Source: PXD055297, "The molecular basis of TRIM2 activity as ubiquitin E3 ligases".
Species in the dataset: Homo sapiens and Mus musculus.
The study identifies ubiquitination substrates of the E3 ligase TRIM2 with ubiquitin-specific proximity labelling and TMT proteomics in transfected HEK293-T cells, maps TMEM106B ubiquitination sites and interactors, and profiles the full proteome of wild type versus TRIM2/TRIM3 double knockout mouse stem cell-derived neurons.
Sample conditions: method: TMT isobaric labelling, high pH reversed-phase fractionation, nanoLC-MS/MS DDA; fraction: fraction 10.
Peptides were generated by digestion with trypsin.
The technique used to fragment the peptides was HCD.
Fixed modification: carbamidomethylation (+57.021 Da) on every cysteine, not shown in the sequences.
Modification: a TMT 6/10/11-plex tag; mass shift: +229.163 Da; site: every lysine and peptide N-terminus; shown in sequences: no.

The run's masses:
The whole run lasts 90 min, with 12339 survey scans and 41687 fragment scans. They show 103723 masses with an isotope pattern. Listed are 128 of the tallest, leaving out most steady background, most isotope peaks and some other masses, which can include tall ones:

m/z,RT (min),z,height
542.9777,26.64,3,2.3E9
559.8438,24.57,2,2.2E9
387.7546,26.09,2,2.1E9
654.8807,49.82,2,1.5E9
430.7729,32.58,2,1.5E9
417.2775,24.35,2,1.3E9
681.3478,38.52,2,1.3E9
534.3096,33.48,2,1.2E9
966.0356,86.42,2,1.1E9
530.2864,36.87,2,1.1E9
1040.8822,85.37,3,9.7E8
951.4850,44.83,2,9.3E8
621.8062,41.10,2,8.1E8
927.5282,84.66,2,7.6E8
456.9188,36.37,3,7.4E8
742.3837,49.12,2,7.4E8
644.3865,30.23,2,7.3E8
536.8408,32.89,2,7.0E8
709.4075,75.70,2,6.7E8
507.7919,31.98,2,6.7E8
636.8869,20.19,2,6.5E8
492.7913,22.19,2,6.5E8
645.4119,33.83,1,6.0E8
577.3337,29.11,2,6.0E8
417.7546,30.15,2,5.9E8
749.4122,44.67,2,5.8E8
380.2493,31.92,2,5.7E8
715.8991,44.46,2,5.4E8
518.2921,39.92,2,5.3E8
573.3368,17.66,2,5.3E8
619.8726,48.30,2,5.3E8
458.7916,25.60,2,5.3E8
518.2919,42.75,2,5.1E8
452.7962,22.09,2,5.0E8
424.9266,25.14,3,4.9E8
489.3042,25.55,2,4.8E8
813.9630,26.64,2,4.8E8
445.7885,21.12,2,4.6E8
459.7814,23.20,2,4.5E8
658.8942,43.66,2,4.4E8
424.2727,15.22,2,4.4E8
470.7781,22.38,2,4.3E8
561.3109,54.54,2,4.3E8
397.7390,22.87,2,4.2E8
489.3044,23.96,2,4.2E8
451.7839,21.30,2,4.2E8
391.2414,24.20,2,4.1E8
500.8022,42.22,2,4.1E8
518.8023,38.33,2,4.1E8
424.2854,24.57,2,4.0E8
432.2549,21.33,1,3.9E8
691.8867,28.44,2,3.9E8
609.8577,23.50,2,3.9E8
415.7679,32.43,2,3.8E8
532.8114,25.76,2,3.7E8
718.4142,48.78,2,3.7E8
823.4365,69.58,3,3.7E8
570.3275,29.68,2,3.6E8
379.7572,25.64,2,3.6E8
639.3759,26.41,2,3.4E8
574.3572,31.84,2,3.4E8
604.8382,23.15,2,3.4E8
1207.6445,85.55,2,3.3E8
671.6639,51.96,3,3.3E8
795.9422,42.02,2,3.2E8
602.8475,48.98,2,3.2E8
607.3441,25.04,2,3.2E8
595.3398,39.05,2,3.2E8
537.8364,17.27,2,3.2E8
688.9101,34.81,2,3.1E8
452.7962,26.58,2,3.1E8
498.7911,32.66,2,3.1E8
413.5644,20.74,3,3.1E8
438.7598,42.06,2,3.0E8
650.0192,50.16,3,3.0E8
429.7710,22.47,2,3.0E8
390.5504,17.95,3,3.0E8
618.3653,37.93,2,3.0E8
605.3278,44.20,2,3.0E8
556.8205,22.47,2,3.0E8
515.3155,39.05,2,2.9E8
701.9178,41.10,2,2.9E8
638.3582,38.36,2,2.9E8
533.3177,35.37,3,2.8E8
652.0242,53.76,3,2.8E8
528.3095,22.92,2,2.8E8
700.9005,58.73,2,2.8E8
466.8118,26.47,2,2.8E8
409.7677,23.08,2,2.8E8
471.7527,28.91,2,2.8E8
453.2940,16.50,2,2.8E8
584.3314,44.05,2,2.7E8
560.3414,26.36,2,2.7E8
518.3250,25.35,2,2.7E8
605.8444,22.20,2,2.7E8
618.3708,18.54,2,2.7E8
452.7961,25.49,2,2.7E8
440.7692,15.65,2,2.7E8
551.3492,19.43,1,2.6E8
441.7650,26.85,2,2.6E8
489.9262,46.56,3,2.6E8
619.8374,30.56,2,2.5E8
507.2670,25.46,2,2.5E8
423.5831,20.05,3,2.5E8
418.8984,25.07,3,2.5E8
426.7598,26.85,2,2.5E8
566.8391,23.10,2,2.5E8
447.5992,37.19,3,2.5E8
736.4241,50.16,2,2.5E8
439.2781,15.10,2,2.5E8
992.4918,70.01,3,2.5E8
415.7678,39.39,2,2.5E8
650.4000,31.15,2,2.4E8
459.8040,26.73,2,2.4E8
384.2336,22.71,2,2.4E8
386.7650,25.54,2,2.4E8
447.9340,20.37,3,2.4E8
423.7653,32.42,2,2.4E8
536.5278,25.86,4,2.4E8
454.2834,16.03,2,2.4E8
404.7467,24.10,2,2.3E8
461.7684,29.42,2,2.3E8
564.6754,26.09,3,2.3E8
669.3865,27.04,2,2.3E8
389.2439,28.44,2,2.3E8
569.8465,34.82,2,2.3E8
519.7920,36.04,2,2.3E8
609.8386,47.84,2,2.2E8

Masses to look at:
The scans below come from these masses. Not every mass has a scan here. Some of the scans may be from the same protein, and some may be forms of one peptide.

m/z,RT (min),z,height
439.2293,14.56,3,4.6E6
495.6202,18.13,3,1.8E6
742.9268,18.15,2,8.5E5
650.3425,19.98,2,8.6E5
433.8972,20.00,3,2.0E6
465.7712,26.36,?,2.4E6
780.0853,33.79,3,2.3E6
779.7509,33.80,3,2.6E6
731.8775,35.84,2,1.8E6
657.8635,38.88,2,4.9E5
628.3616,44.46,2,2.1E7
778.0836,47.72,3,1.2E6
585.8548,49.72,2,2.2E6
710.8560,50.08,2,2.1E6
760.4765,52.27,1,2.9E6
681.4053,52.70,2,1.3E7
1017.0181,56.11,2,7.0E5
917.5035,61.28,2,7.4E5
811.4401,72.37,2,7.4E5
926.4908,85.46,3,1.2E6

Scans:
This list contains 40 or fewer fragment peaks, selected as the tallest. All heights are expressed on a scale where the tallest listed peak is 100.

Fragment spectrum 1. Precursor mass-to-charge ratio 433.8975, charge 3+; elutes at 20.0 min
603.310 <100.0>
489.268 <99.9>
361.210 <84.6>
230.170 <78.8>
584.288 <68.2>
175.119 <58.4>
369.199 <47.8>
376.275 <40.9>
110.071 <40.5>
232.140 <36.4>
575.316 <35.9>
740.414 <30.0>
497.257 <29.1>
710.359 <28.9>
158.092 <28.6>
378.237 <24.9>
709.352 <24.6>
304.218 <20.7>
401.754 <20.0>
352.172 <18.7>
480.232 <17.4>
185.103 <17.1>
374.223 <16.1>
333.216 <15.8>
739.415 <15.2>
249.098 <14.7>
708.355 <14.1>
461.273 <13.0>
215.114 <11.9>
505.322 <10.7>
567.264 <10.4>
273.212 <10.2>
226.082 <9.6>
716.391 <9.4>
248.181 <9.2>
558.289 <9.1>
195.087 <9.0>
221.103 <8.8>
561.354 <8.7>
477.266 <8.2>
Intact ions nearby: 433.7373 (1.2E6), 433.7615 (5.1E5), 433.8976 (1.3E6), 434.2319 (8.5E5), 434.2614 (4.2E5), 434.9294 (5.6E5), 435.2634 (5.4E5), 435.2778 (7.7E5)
Ranking:
#1 MQNLSQHGR - 99%
Marked peaks:
m/z 110.07: imm H
m/z 158.09: y1-17
m/z 175.12: y1
m/z 185.10: y3^2+
m/z 195.09: int. HG
m/z 215.11: y2-17
m/z 230.17: whole tag
m/z 232.14: y2
m/z 333.22: a1
m/z 352.17: y3-17
m/z 361.21: b1
m/z 369.20: y3
m/z 461.27: a2
m/z 480.23: y4-17
m/z 489.27: b2
m/z 497.26: y4
m/z 567.26: y5-17
m/z 575.32: a3
m/z 584.29: y5
m/z 603.31: b3
m/z 716.39: b4

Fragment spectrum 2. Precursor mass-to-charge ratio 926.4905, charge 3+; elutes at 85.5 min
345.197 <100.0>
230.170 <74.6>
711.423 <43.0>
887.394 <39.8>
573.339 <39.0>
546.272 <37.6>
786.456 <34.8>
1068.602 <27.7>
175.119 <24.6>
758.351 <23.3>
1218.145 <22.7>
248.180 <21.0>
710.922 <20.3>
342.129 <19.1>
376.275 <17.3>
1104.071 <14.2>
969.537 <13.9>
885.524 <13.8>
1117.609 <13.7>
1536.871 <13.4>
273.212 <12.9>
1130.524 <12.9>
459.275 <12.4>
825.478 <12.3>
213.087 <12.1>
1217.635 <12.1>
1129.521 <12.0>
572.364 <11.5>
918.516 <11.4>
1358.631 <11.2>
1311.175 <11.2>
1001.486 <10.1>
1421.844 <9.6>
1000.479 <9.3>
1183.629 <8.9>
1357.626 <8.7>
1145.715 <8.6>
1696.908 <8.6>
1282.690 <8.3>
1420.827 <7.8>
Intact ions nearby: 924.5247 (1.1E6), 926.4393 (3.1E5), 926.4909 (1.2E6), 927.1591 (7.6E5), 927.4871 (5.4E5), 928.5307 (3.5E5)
Ranking:
#1 N[Deamidated]SNPDEIEIDFETLKPSTLR - 85%
#2 something else - 15%
Marked peaks:
m/z 175.12: y1
m/z 230.17: whole tag
m/z 342.13: int. PDE
m/z 345.20: b1
m/z 546.27: b3
m/z 573.34: y5
m/z 710.92: y10^2+
m/z 758.35: b5
m/z 887.39: b6
m/z 1000.48: b7
m/z 1001.49: b7 M+1
m/z 1129.52: b8
m/z 1130.52: b8 M+1
m/z 1357.63: b10
m/z 1358.63: b10 M+1
m/z 1420.83: y10

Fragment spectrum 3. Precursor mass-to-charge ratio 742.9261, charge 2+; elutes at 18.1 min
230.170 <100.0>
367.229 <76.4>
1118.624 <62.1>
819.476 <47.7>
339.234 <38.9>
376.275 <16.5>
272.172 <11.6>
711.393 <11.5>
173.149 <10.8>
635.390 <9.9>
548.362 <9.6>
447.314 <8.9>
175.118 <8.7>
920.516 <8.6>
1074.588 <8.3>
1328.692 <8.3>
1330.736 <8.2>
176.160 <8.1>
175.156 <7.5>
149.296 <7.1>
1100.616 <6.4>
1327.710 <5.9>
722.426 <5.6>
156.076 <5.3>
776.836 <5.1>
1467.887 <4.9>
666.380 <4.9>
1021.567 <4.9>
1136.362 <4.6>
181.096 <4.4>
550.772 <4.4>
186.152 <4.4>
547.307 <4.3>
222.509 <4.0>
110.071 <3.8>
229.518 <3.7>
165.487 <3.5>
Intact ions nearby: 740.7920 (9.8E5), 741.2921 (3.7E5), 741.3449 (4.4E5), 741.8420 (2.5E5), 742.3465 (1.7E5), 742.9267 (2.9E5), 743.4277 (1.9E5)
Ranking:
#1 HPTTPSSTAK - 99%
Marked peaks:
m/z 110.07: imm H
m/z 230.17: whole tag
m/z 339.23: a1
m/z 367.23: b1
m/z 376.28: y1
m/z 447.31: y2
m/z 548.36: y3
m/z 635.39: y4
m/z 666.38: b4
m/z 722.43: y5
m/z 819.48: y6
m/z 920.52: y7
m/z 1021.57: y8
m/z 1100.62: y9-18
m/z 1118.62: y9

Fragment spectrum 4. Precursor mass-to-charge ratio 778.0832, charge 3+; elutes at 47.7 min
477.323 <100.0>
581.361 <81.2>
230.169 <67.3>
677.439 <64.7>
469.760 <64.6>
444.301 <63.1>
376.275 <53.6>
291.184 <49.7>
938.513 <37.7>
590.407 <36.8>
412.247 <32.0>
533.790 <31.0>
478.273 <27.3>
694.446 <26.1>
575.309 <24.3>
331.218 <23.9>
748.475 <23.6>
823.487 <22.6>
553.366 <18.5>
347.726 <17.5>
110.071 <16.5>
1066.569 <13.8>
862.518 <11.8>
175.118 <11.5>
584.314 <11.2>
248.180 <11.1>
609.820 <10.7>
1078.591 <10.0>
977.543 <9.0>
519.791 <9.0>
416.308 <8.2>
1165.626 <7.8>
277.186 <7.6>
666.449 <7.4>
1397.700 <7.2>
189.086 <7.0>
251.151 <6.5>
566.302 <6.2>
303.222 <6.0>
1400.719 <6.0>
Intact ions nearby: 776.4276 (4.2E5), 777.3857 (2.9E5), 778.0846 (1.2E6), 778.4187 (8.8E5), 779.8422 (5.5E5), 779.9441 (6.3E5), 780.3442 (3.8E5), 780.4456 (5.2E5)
Ranking:
#1 TLHLEDQTSTDNASITK - 99%
Marked peaks:
m/z 110.07: imm H
m/z 189.09: int. TS
m/z 230.17: whole tag
m/z 251.15: int. LH
m/z 291.18: b3^2+
m/z 303.22: a1
m/z 331.22: b1
m/z 347.73: b4^2+
m/z 376.28: y1
m/z 412.25: b5^2+
m/z 416.31: a2
m/z 444.30: b2
m/z 469.76: b6^2+
m/z 477.32: y2
m/z 533.79: b7^2+
m/z 553.37: a3
m/z 575.31: b8-18^2+
m/z 581.36: b3
m/z 584.31: b8^2+
m/z 590.41: y3
m/z 666.45: a4
m/z 677.44: y4
m/z 694.45: b4
m/z 748.48: y5
m/z 823.49: b5
m/z 862.52: y6
m/z 938.51: b6
m/z 977.54: y7
m/z 1066.57: b7
m/z 1078.59: y8
m/z 1165.63: y9

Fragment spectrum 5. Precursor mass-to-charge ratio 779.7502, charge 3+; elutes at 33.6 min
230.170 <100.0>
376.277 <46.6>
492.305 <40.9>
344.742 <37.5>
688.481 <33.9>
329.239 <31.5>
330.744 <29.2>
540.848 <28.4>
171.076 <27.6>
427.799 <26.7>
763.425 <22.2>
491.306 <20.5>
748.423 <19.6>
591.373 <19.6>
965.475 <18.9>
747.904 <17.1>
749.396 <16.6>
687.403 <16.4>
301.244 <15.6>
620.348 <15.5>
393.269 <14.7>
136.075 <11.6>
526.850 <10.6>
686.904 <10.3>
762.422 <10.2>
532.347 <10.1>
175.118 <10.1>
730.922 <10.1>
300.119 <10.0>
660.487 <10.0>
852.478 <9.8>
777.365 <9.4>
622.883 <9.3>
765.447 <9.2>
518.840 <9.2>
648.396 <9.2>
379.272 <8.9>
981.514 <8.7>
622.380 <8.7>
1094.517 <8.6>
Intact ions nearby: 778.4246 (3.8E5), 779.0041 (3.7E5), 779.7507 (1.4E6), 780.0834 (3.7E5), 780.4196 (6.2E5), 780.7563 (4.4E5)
Ranking:
#1 TKPPPTYESEEEDK - 99%
Marked peaks:
m/z 136.08: imm Y
m/z 230.17: whole tag
m/z 344.74: b2^2+
m/z 376.28: y1
m/z 393.27: b3^2+
m/z 491.31: y2
m/z 540.85: b6^2+
m/z 620.35: y3
m/z 622.38: b7^2+
m/z 622.88: b7^2+ M+1
m/z 660.49: a2
m/z 686.90: b8^2+
m/z 687.40: b8^2+ M+1
m/z 688.48: b2
m/z 749.40: y4
m/z 965.48: y6
m/z 981.51: b13^2+
m/z 1094.52: y7

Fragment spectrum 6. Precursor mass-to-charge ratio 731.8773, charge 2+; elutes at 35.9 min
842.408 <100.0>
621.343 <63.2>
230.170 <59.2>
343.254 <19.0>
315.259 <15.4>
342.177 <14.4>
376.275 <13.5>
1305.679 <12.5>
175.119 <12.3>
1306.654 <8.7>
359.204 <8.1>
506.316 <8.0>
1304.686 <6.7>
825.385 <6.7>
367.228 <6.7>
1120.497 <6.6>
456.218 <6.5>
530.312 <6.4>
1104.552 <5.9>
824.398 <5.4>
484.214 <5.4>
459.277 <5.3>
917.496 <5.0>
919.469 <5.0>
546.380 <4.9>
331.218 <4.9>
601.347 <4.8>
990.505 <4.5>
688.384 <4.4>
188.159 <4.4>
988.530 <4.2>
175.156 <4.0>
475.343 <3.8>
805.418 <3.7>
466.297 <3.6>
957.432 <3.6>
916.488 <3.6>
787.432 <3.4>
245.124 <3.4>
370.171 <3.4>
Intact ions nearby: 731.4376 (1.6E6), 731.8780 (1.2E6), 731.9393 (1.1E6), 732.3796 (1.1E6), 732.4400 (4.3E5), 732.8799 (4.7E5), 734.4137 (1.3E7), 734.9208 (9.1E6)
Ranking:
#1 LYDPSNANPSR - 99%
Marked peaks:
m/z 175.12: y1
m/z 230.17: whole tag
m/z 245.12: y2-17
m/z 315.26: a1
m/z 342.18: y3-17
m/z 343.25: b1
m/z 359.20: y3
m/z 370.17: int. PSNA
m/z 456.22: y4-17
m/z 484.21: int. PSNAN
m/z 506.32: b2
m/z 621.34: b3
m/z 824.40: y8-18
m/z 825.39: y8-17
m/z 842.41: y8
m/z 919.47: b6
m/z 957.43: y9
m/z 990.51: b7
m/z 1104.55: b8
m/z 1120.50: y10
Probable second peptide in the scan: TQAASVEAVK, 2+, precursor 731.44. Ions: y1 376.28, b2 459.28, y2 475.34, b3 530.31, y3 546.38, b4 601.35, b5 688.38, b7 916.49

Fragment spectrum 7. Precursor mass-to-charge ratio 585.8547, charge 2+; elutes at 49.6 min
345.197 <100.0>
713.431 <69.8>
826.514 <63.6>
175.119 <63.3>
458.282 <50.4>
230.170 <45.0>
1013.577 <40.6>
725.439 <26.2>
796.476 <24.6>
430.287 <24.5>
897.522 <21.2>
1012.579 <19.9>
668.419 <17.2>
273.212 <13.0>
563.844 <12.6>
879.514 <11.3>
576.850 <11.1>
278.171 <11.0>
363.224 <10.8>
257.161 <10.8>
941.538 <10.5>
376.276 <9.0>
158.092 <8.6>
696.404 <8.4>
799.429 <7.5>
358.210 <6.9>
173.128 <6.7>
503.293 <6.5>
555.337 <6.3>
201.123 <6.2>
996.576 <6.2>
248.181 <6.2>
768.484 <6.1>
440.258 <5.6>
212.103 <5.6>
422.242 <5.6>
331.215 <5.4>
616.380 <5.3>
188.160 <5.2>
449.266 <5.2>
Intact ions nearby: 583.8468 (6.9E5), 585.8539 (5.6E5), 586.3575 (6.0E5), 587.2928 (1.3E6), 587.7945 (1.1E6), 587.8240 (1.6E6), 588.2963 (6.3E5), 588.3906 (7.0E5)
Ranking:
#1 DIPLGATVR - 99%
Marked peaks:
m/z 158.09: y1-17
m/z 173.13: int. TV-28
m/z 175.12: y1
m/z 201.12: int. TV
m/z 230.17: whole tag
m/z 257.16: y2-17
m/z 345.20: b1
m/z 358.21: y3-17
m/z 430.29: a2
m/z 458.28: b2
m/z 503.29: y5
m/z 555.34: b3
m/z 576.85: p-18^2+
m/z 616.38: y6
m/z 668.42: b4
m/z 696.40: y7-17
m/z 713.43: y7
m/z 725.44: b5
m/z 768.48: a6
m/z 796.48: b6
m/z 826.51: y8
m/z 879.51: b7-18
m/z 897.52: b7

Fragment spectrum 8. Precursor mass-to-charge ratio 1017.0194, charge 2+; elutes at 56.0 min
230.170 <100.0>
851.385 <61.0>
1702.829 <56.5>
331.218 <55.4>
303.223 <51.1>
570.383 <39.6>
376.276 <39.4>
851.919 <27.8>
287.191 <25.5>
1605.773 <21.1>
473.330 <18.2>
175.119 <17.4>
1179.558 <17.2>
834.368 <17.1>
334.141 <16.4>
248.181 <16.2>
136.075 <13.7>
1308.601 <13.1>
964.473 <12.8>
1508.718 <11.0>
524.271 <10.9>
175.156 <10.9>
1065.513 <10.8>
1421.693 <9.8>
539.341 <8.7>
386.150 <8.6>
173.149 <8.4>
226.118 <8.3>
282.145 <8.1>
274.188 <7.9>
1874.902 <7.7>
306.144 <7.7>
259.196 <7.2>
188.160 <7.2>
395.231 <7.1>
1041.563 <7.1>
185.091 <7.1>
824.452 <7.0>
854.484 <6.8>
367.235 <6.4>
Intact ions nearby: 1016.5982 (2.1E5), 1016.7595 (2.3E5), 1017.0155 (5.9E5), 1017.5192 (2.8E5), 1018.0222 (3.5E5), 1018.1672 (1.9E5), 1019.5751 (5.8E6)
Ranking:
#1 TPPSLENTLPQCYQR - 99%
Marked peaks:
m/z 136.08: imm Y
m/z 175.12: y1
m/z 185.09: int. PS
m/z 226.12: int. PQ
m/z 230.17: whole tag
m/z 282.15: int. PPS
m/z 303.22: a1
m/z 331.22: b1
m/z 386.15: int. PQC
m/z 395.23: int. PPSL
m/z 524.27: int. PPSLE
m/z 834.37: y6-17
m/z 851.39: y6
m/z 851.92: y14^2+
m/z 854.48: b6
m/z 964.47: y7
m/z 1065.51: y8
m/z 1179.56: y9
m/z 1308.60: y10
m/z 1421.69: y11
m/z 1508.72: y12
m/z 1605.77: y13
m/z 1702.83: y14

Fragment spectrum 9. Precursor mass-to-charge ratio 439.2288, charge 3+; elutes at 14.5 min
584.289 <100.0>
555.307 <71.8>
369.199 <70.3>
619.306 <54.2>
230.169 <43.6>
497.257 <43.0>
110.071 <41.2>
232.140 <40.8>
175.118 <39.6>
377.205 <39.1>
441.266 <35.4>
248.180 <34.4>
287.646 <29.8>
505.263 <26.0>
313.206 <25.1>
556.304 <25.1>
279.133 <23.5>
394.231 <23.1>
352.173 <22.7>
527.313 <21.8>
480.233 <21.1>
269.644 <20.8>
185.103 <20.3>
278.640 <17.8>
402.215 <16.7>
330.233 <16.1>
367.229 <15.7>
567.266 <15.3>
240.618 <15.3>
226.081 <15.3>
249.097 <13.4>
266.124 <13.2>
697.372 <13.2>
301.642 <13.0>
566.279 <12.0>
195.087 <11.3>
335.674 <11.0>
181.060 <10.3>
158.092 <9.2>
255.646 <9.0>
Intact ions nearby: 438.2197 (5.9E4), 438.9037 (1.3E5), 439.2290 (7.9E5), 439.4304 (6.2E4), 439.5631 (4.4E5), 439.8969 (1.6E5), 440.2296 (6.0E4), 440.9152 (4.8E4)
Against scan 1, the neutral mass is about 15.99 Da heavier. The peaks in common include scan 1's y1, y2, y3, y3^2+, y4 and y5. Shifted by that mass: scan 1's b1 to 377.21, b2 to 505.26, b3 to 619.31.
Ranking:
#1 M[Oxidation]QNLSQHGR - 99%
Marked peaks:
m/z 110.07: imm H
m/z 158.09: y1-17
m/z 175.12: y1
m/z 185.10: y3^2+
m/z 195.09: int. HG
m/z 230.17: whole tag
m/z 232.14: y2
m/z 240.62: y4-17^2+
m/z 266.12: int. QH
m/z 352.17: y3-17
m/z 369.20: y3
m/z 377.21: b1
m/z 441.27: b2-64
m/z 480.23: y4-17
m/z 497.26: y4
m/z 505.26: b2
m/z 555.31: b3-64
m/z 566.28: y5-18
m/z 567.27: y5-17
m/z 584.29: y5
m/z 619.31: b3
m/z 697.37: y6

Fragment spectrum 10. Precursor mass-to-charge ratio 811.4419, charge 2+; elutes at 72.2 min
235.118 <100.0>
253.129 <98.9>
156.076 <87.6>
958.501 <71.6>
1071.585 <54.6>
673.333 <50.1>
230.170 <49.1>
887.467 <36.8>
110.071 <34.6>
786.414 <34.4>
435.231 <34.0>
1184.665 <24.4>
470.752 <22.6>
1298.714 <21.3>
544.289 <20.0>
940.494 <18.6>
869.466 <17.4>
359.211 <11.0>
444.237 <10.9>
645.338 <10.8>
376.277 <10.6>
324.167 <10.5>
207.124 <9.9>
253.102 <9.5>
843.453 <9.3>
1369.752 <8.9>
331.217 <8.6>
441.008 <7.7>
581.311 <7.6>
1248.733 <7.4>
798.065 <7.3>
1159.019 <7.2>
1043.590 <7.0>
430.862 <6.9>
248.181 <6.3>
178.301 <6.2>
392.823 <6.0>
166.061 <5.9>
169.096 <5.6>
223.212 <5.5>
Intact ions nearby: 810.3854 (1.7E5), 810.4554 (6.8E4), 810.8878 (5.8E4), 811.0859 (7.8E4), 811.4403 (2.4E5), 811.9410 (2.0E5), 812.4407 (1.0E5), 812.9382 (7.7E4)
Ranking:
#1 EGQELTALLNAPH - 99%
Marked peaks:
m/z 110.07: imm H
m/z 156.08: y1
m/z 169.10: int. AP
m/z 230.17: whole tag
m/z 235.12: y2-18
m/z 253.13: y2
m/z 324.17: y3
m/z 331.22: a1
m/z 359.21: b1
m/z 544.29: b3
m/z 645.34: a4
m/z 673.33: b4
m/z 786.41: b5
m/z 869.47: b6-18
m/z 887.47: b6
m/z 940.49: b7-18
m/z 958.50: b7
m/z 1043.59: a8
m/z 1071.59: b8
m/z 1184.67: b9
m/z 1298.71: b10
m/z 1369.75: b11

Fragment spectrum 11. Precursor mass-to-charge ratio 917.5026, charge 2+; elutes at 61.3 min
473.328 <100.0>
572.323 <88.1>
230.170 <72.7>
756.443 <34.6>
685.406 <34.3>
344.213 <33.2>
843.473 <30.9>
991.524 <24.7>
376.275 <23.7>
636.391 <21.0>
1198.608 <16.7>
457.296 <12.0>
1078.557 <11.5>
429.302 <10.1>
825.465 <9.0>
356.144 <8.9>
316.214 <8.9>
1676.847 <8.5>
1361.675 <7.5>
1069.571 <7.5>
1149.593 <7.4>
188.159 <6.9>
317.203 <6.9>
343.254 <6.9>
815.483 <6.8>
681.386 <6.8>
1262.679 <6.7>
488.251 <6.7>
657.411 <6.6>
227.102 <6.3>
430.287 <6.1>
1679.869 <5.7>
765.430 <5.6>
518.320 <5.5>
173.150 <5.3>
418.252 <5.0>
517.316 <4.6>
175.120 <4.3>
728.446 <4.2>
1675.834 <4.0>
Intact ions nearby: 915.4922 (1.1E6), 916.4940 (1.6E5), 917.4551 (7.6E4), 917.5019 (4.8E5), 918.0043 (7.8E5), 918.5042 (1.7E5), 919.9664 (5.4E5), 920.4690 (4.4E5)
Ranking:
#1 NLDLASPEEYPK - 99%
Marked peaks:
m/z 227.10: int. PE
m/z 230.17: whole tag
m/z 316.21: a1
m/z 344.21: b1
m/z 356.14: int. PEE
m/z 376.28: y1
m/z 429.30: a2
m/z 457.30: b2
m/z 473.33: y2
m/z 572.32: b3
m/z 636.39: y3
m/z 657.41: a4
m/z 685.41: b4
m/z 728.45: a5
m/z 756.44: b5
m/z 765.43: y4
m/z 815.48: a6
m/z 825.47: b6-18
m/z 843.47: b6
m/z 991.52: y6
m/z 1069.57: b8
m/z 1078.56: y7
m/z 1149.59: y8
m/z 1198.61: b9
m/z 1262.68: y9
m/z 1361.68: b10

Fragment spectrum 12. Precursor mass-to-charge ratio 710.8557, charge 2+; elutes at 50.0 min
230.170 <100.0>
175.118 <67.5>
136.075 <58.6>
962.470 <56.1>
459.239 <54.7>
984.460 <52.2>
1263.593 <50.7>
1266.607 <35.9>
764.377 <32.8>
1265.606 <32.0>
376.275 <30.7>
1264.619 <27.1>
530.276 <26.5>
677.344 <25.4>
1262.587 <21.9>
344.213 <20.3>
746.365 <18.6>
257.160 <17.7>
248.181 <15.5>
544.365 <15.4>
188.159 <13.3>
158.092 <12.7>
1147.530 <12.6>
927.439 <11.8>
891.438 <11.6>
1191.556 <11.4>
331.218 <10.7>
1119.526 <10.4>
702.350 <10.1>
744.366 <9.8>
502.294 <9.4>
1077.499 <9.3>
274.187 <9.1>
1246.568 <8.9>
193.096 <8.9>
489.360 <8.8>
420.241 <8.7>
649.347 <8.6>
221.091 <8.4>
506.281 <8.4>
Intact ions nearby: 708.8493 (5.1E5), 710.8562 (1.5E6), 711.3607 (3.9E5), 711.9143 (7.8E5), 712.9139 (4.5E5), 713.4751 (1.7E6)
Ranking:
#1 NDAFSYGYVR - 99%
Marked peaks:
m/z 136.08: imm Y
m/z 158.09: y1-17
m/z 175.12: y1
m/z 193.10: int. YG-28
m/z 221.09: int. YG
m/z 230.17: whole tag
m/z 257.16: y2-17
m/z 274.19: y2
m/z 344.21: b1
m/z 459.24: b2
m/z 530.28: b3
m/z 649.35: a4
m/z 677.34: b4
m/z 744.37: y6
m/z 746.37: b5-18
m/z 764.38: b5
m/z 891.44: y7
m/z 927.44: b6
m/z 962.47: y8
m/z 984.46: b7
m/z 1077.50: y9
m/z 1119.53: a8
m/z 1147.53: b8

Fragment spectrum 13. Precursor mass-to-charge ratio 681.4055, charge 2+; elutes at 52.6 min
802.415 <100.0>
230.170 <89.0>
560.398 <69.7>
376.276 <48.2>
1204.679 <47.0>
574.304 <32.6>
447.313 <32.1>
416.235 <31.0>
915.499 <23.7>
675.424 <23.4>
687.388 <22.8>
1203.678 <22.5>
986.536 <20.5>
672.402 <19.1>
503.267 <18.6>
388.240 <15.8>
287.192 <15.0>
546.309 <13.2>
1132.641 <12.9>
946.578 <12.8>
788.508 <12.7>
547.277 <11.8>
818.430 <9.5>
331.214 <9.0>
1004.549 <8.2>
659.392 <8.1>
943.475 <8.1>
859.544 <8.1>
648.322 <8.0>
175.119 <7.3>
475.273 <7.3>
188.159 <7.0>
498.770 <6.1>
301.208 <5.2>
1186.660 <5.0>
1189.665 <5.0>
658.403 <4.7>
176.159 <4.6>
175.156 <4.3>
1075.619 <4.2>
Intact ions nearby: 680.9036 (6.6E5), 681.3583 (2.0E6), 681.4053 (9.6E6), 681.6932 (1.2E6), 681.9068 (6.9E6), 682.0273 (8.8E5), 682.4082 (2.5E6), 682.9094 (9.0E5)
Ranking:
#1 GESALDLAK - 99%
Marked peaks:
m/z 230.17: whole tag
m/z 287.19: b1
m/z 376.28: y1
m/z 388.24: a2
m/z 416.24: b2
m/z 447.31: y2
m/z 475.27: a3
m/z 503.27: b3
m/z 546.31: a4
m/z 560.40: y3
m/z 574.30: b4
m/z 658.40: y4-17
m/z 659.39: a5
m/z 672.40: p-18^2+
m/z 675.42: y4
m/z 687.39: b5
m/z 788.51: y5
m/z 802.42: b6
m/z 859.54: y6
m/z 915.50: b7
m/z 946.58: y7
m/z 986.54: b8
m/z 1075.62: y8

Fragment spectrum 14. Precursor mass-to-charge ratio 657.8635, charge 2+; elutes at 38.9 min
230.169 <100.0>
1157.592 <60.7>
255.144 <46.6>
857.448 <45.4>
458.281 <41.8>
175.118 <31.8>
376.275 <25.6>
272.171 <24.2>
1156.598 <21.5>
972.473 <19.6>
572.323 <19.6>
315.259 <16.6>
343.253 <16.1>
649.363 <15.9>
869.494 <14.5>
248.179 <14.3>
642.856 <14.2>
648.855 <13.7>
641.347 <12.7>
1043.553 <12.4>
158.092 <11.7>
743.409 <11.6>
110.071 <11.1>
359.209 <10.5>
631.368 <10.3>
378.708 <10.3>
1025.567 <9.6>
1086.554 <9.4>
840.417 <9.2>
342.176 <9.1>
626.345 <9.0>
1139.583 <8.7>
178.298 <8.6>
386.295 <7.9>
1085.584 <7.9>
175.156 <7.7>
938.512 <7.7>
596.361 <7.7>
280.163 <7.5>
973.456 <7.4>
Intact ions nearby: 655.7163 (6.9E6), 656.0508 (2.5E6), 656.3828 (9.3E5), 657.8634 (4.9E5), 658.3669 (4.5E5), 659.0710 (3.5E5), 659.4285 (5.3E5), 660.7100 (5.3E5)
Ranking:
#1 LDNSPISSPR - 99%
Marked peaks:
m/z 158.09: y1-17
m/z 175.12: y1
m/z 230.17: whole tag
m/z 255.14: y2-17
m/z 272.17: y2
m/z 280.16: y5^2+
m/z 315.26: a1
m/z 342.18: y3-17
m/z 343.25: b1
m/z 359.21: y3
m/z 458.28: b2
m/z 572.32: b3
m/z 641.35: b4-18
m/z 648.86: p-18^2+
m/z 743.41: y7
m/z 840.42: y8-17
m/z 857.45: y8
m/z 869.49: b6
m/z 938.51: b7-18
m/z 972.47: y9
m/z 1043.55: b8

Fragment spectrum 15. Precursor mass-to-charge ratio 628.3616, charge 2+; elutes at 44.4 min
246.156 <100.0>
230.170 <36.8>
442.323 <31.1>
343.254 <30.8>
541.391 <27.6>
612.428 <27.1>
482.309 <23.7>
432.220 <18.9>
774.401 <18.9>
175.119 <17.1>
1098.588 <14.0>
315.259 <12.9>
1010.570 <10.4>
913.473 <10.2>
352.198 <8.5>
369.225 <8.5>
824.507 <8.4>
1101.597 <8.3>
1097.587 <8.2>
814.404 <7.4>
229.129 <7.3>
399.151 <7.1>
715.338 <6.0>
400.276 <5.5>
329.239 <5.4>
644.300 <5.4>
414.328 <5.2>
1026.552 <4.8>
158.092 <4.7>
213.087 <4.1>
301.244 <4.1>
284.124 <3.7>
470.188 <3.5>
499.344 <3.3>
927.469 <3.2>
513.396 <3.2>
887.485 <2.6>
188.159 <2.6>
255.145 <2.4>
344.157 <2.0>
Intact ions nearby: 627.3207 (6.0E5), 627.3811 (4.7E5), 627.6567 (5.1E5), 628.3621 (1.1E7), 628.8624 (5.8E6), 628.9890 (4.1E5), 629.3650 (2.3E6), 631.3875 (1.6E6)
Ranking:
#1 LVVAPDADAR - 99%
Marked peaks:
m/z 158.09: y1-17
m/z 175.12: y1
m/z 213.09: int. PD
m/z 229.13: y2-17
m/z 230.17: whole tag
m/z 246.16: y2
m/z 284.12: int. APD
m/z 315.26: a1
m/z 343.25: b1
m/z 344.16: y3-17
m/z 399.15: int. PDAD
m/z 414.33: a2
m/z 432.22: y4
m/z 442.32: b2
m/z 470.19: int. PDADA
m/z 513.40: a3
m/z 541.39: b3
m/z 612.43: b4
m/z 644.30: y6
m/z 715.34: y7
m/z 814.40: y8
m/z 824.51: b6
m/z 913.47: y9
m/z 1010.57: b8

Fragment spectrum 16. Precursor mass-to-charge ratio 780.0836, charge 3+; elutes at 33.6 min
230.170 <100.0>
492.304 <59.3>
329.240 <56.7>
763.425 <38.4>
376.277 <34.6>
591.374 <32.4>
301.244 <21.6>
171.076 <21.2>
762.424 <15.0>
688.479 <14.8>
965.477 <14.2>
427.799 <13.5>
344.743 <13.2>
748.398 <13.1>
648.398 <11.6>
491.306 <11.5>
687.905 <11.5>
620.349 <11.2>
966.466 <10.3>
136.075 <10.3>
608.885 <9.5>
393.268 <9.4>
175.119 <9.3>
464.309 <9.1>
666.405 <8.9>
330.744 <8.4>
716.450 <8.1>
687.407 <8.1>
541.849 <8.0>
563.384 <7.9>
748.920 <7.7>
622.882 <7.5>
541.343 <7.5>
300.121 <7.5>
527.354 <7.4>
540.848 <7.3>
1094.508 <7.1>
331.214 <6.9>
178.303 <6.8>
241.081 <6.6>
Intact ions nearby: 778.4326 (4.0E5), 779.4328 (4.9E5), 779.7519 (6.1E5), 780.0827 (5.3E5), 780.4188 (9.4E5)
Ranking:
#1 TKPPPTYESEEEDK picked at isotope +1 - 99%
Marked peaks:
m/z 136.08: imm Y
m/z 230.17: whole tag
m/z 344.74: b2^2+
m/z 376.28: y1
m/z 393.27: b3^2+
m/z 491.31: y2
m/z 540.85: b6^2+
m/z 620.35: y3
m/z 688.48: b2
m/z 965.48: y6
m/z 1094.51: y7

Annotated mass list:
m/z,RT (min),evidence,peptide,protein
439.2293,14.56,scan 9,M[Oxidation]QNLSQHGR,Scamp1
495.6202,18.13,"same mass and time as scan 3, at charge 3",HPTTPSSTAK,Brd4
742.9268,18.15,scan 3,HPTTPSSTAK,Brd4
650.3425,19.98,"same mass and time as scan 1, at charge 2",MQNLSQHGR,Scamp1
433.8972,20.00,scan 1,MQNLSQHGR,Scamp1
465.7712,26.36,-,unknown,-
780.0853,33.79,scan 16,TKPPPTYESEEEDK picked at isotope +1,Brd4
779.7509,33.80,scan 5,TKPPPTYESEEEDK,Brd4
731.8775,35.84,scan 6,LYDPSNANPSR,Zfc3h1
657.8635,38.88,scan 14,LDNSPISSPR,Zfc3h1
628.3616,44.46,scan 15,LVVAPDADAR,Slc30a7
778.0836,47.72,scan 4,TLHLEDQTSTDNASITK,Zfc3h1
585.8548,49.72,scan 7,DIPLGATVR,Pals1
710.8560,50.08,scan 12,NDAFSYGYVR,Slc30a7
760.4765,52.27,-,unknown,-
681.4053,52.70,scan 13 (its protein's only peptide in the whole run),GESALDLAK,Zdhhc17 (rests on one peptide)
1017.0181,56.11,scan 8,TPPSLENTLPQCYQR,Slc30a7
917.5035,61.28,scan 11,NLDLASPEEYPK,Pals1
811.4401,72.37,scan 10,EGQELTALLNAPH,Pals1
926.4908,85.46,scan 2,N[Deamidated]SNPDEIEIDFETLKPSTLR,Brd4

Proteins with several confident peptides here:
- Scans 2, 3, 5 and 16: 3 peptides of Bromodomain-containing protein 4 (Brd4, Q9ESU6). These scans cover residues 594-607, 647-666 and 1245-1254 of its 1400 residues.
- Scans 4, 6 and 14: 3 peptides of Zinc finger, C3H1-type containing (Zfc3h1, B2RT41). These scans cover residues 267-283, 949-958 and 1545-1555 of its 1992 residues.
- Scans 7, 10 and 11: 3 peptides of Protein PALS1 (Pals1, Q9JLB2). These scans cover residues 20-31, 204-216 and 264-272 of its 675 residues.
- Scans 8, 12 and 15: 3 peptides of Zinc transporter 7 (Slc30a7, Q9JKN1). These scans cover residues 93-102, 299-313 and 342-351 of its 378 residues.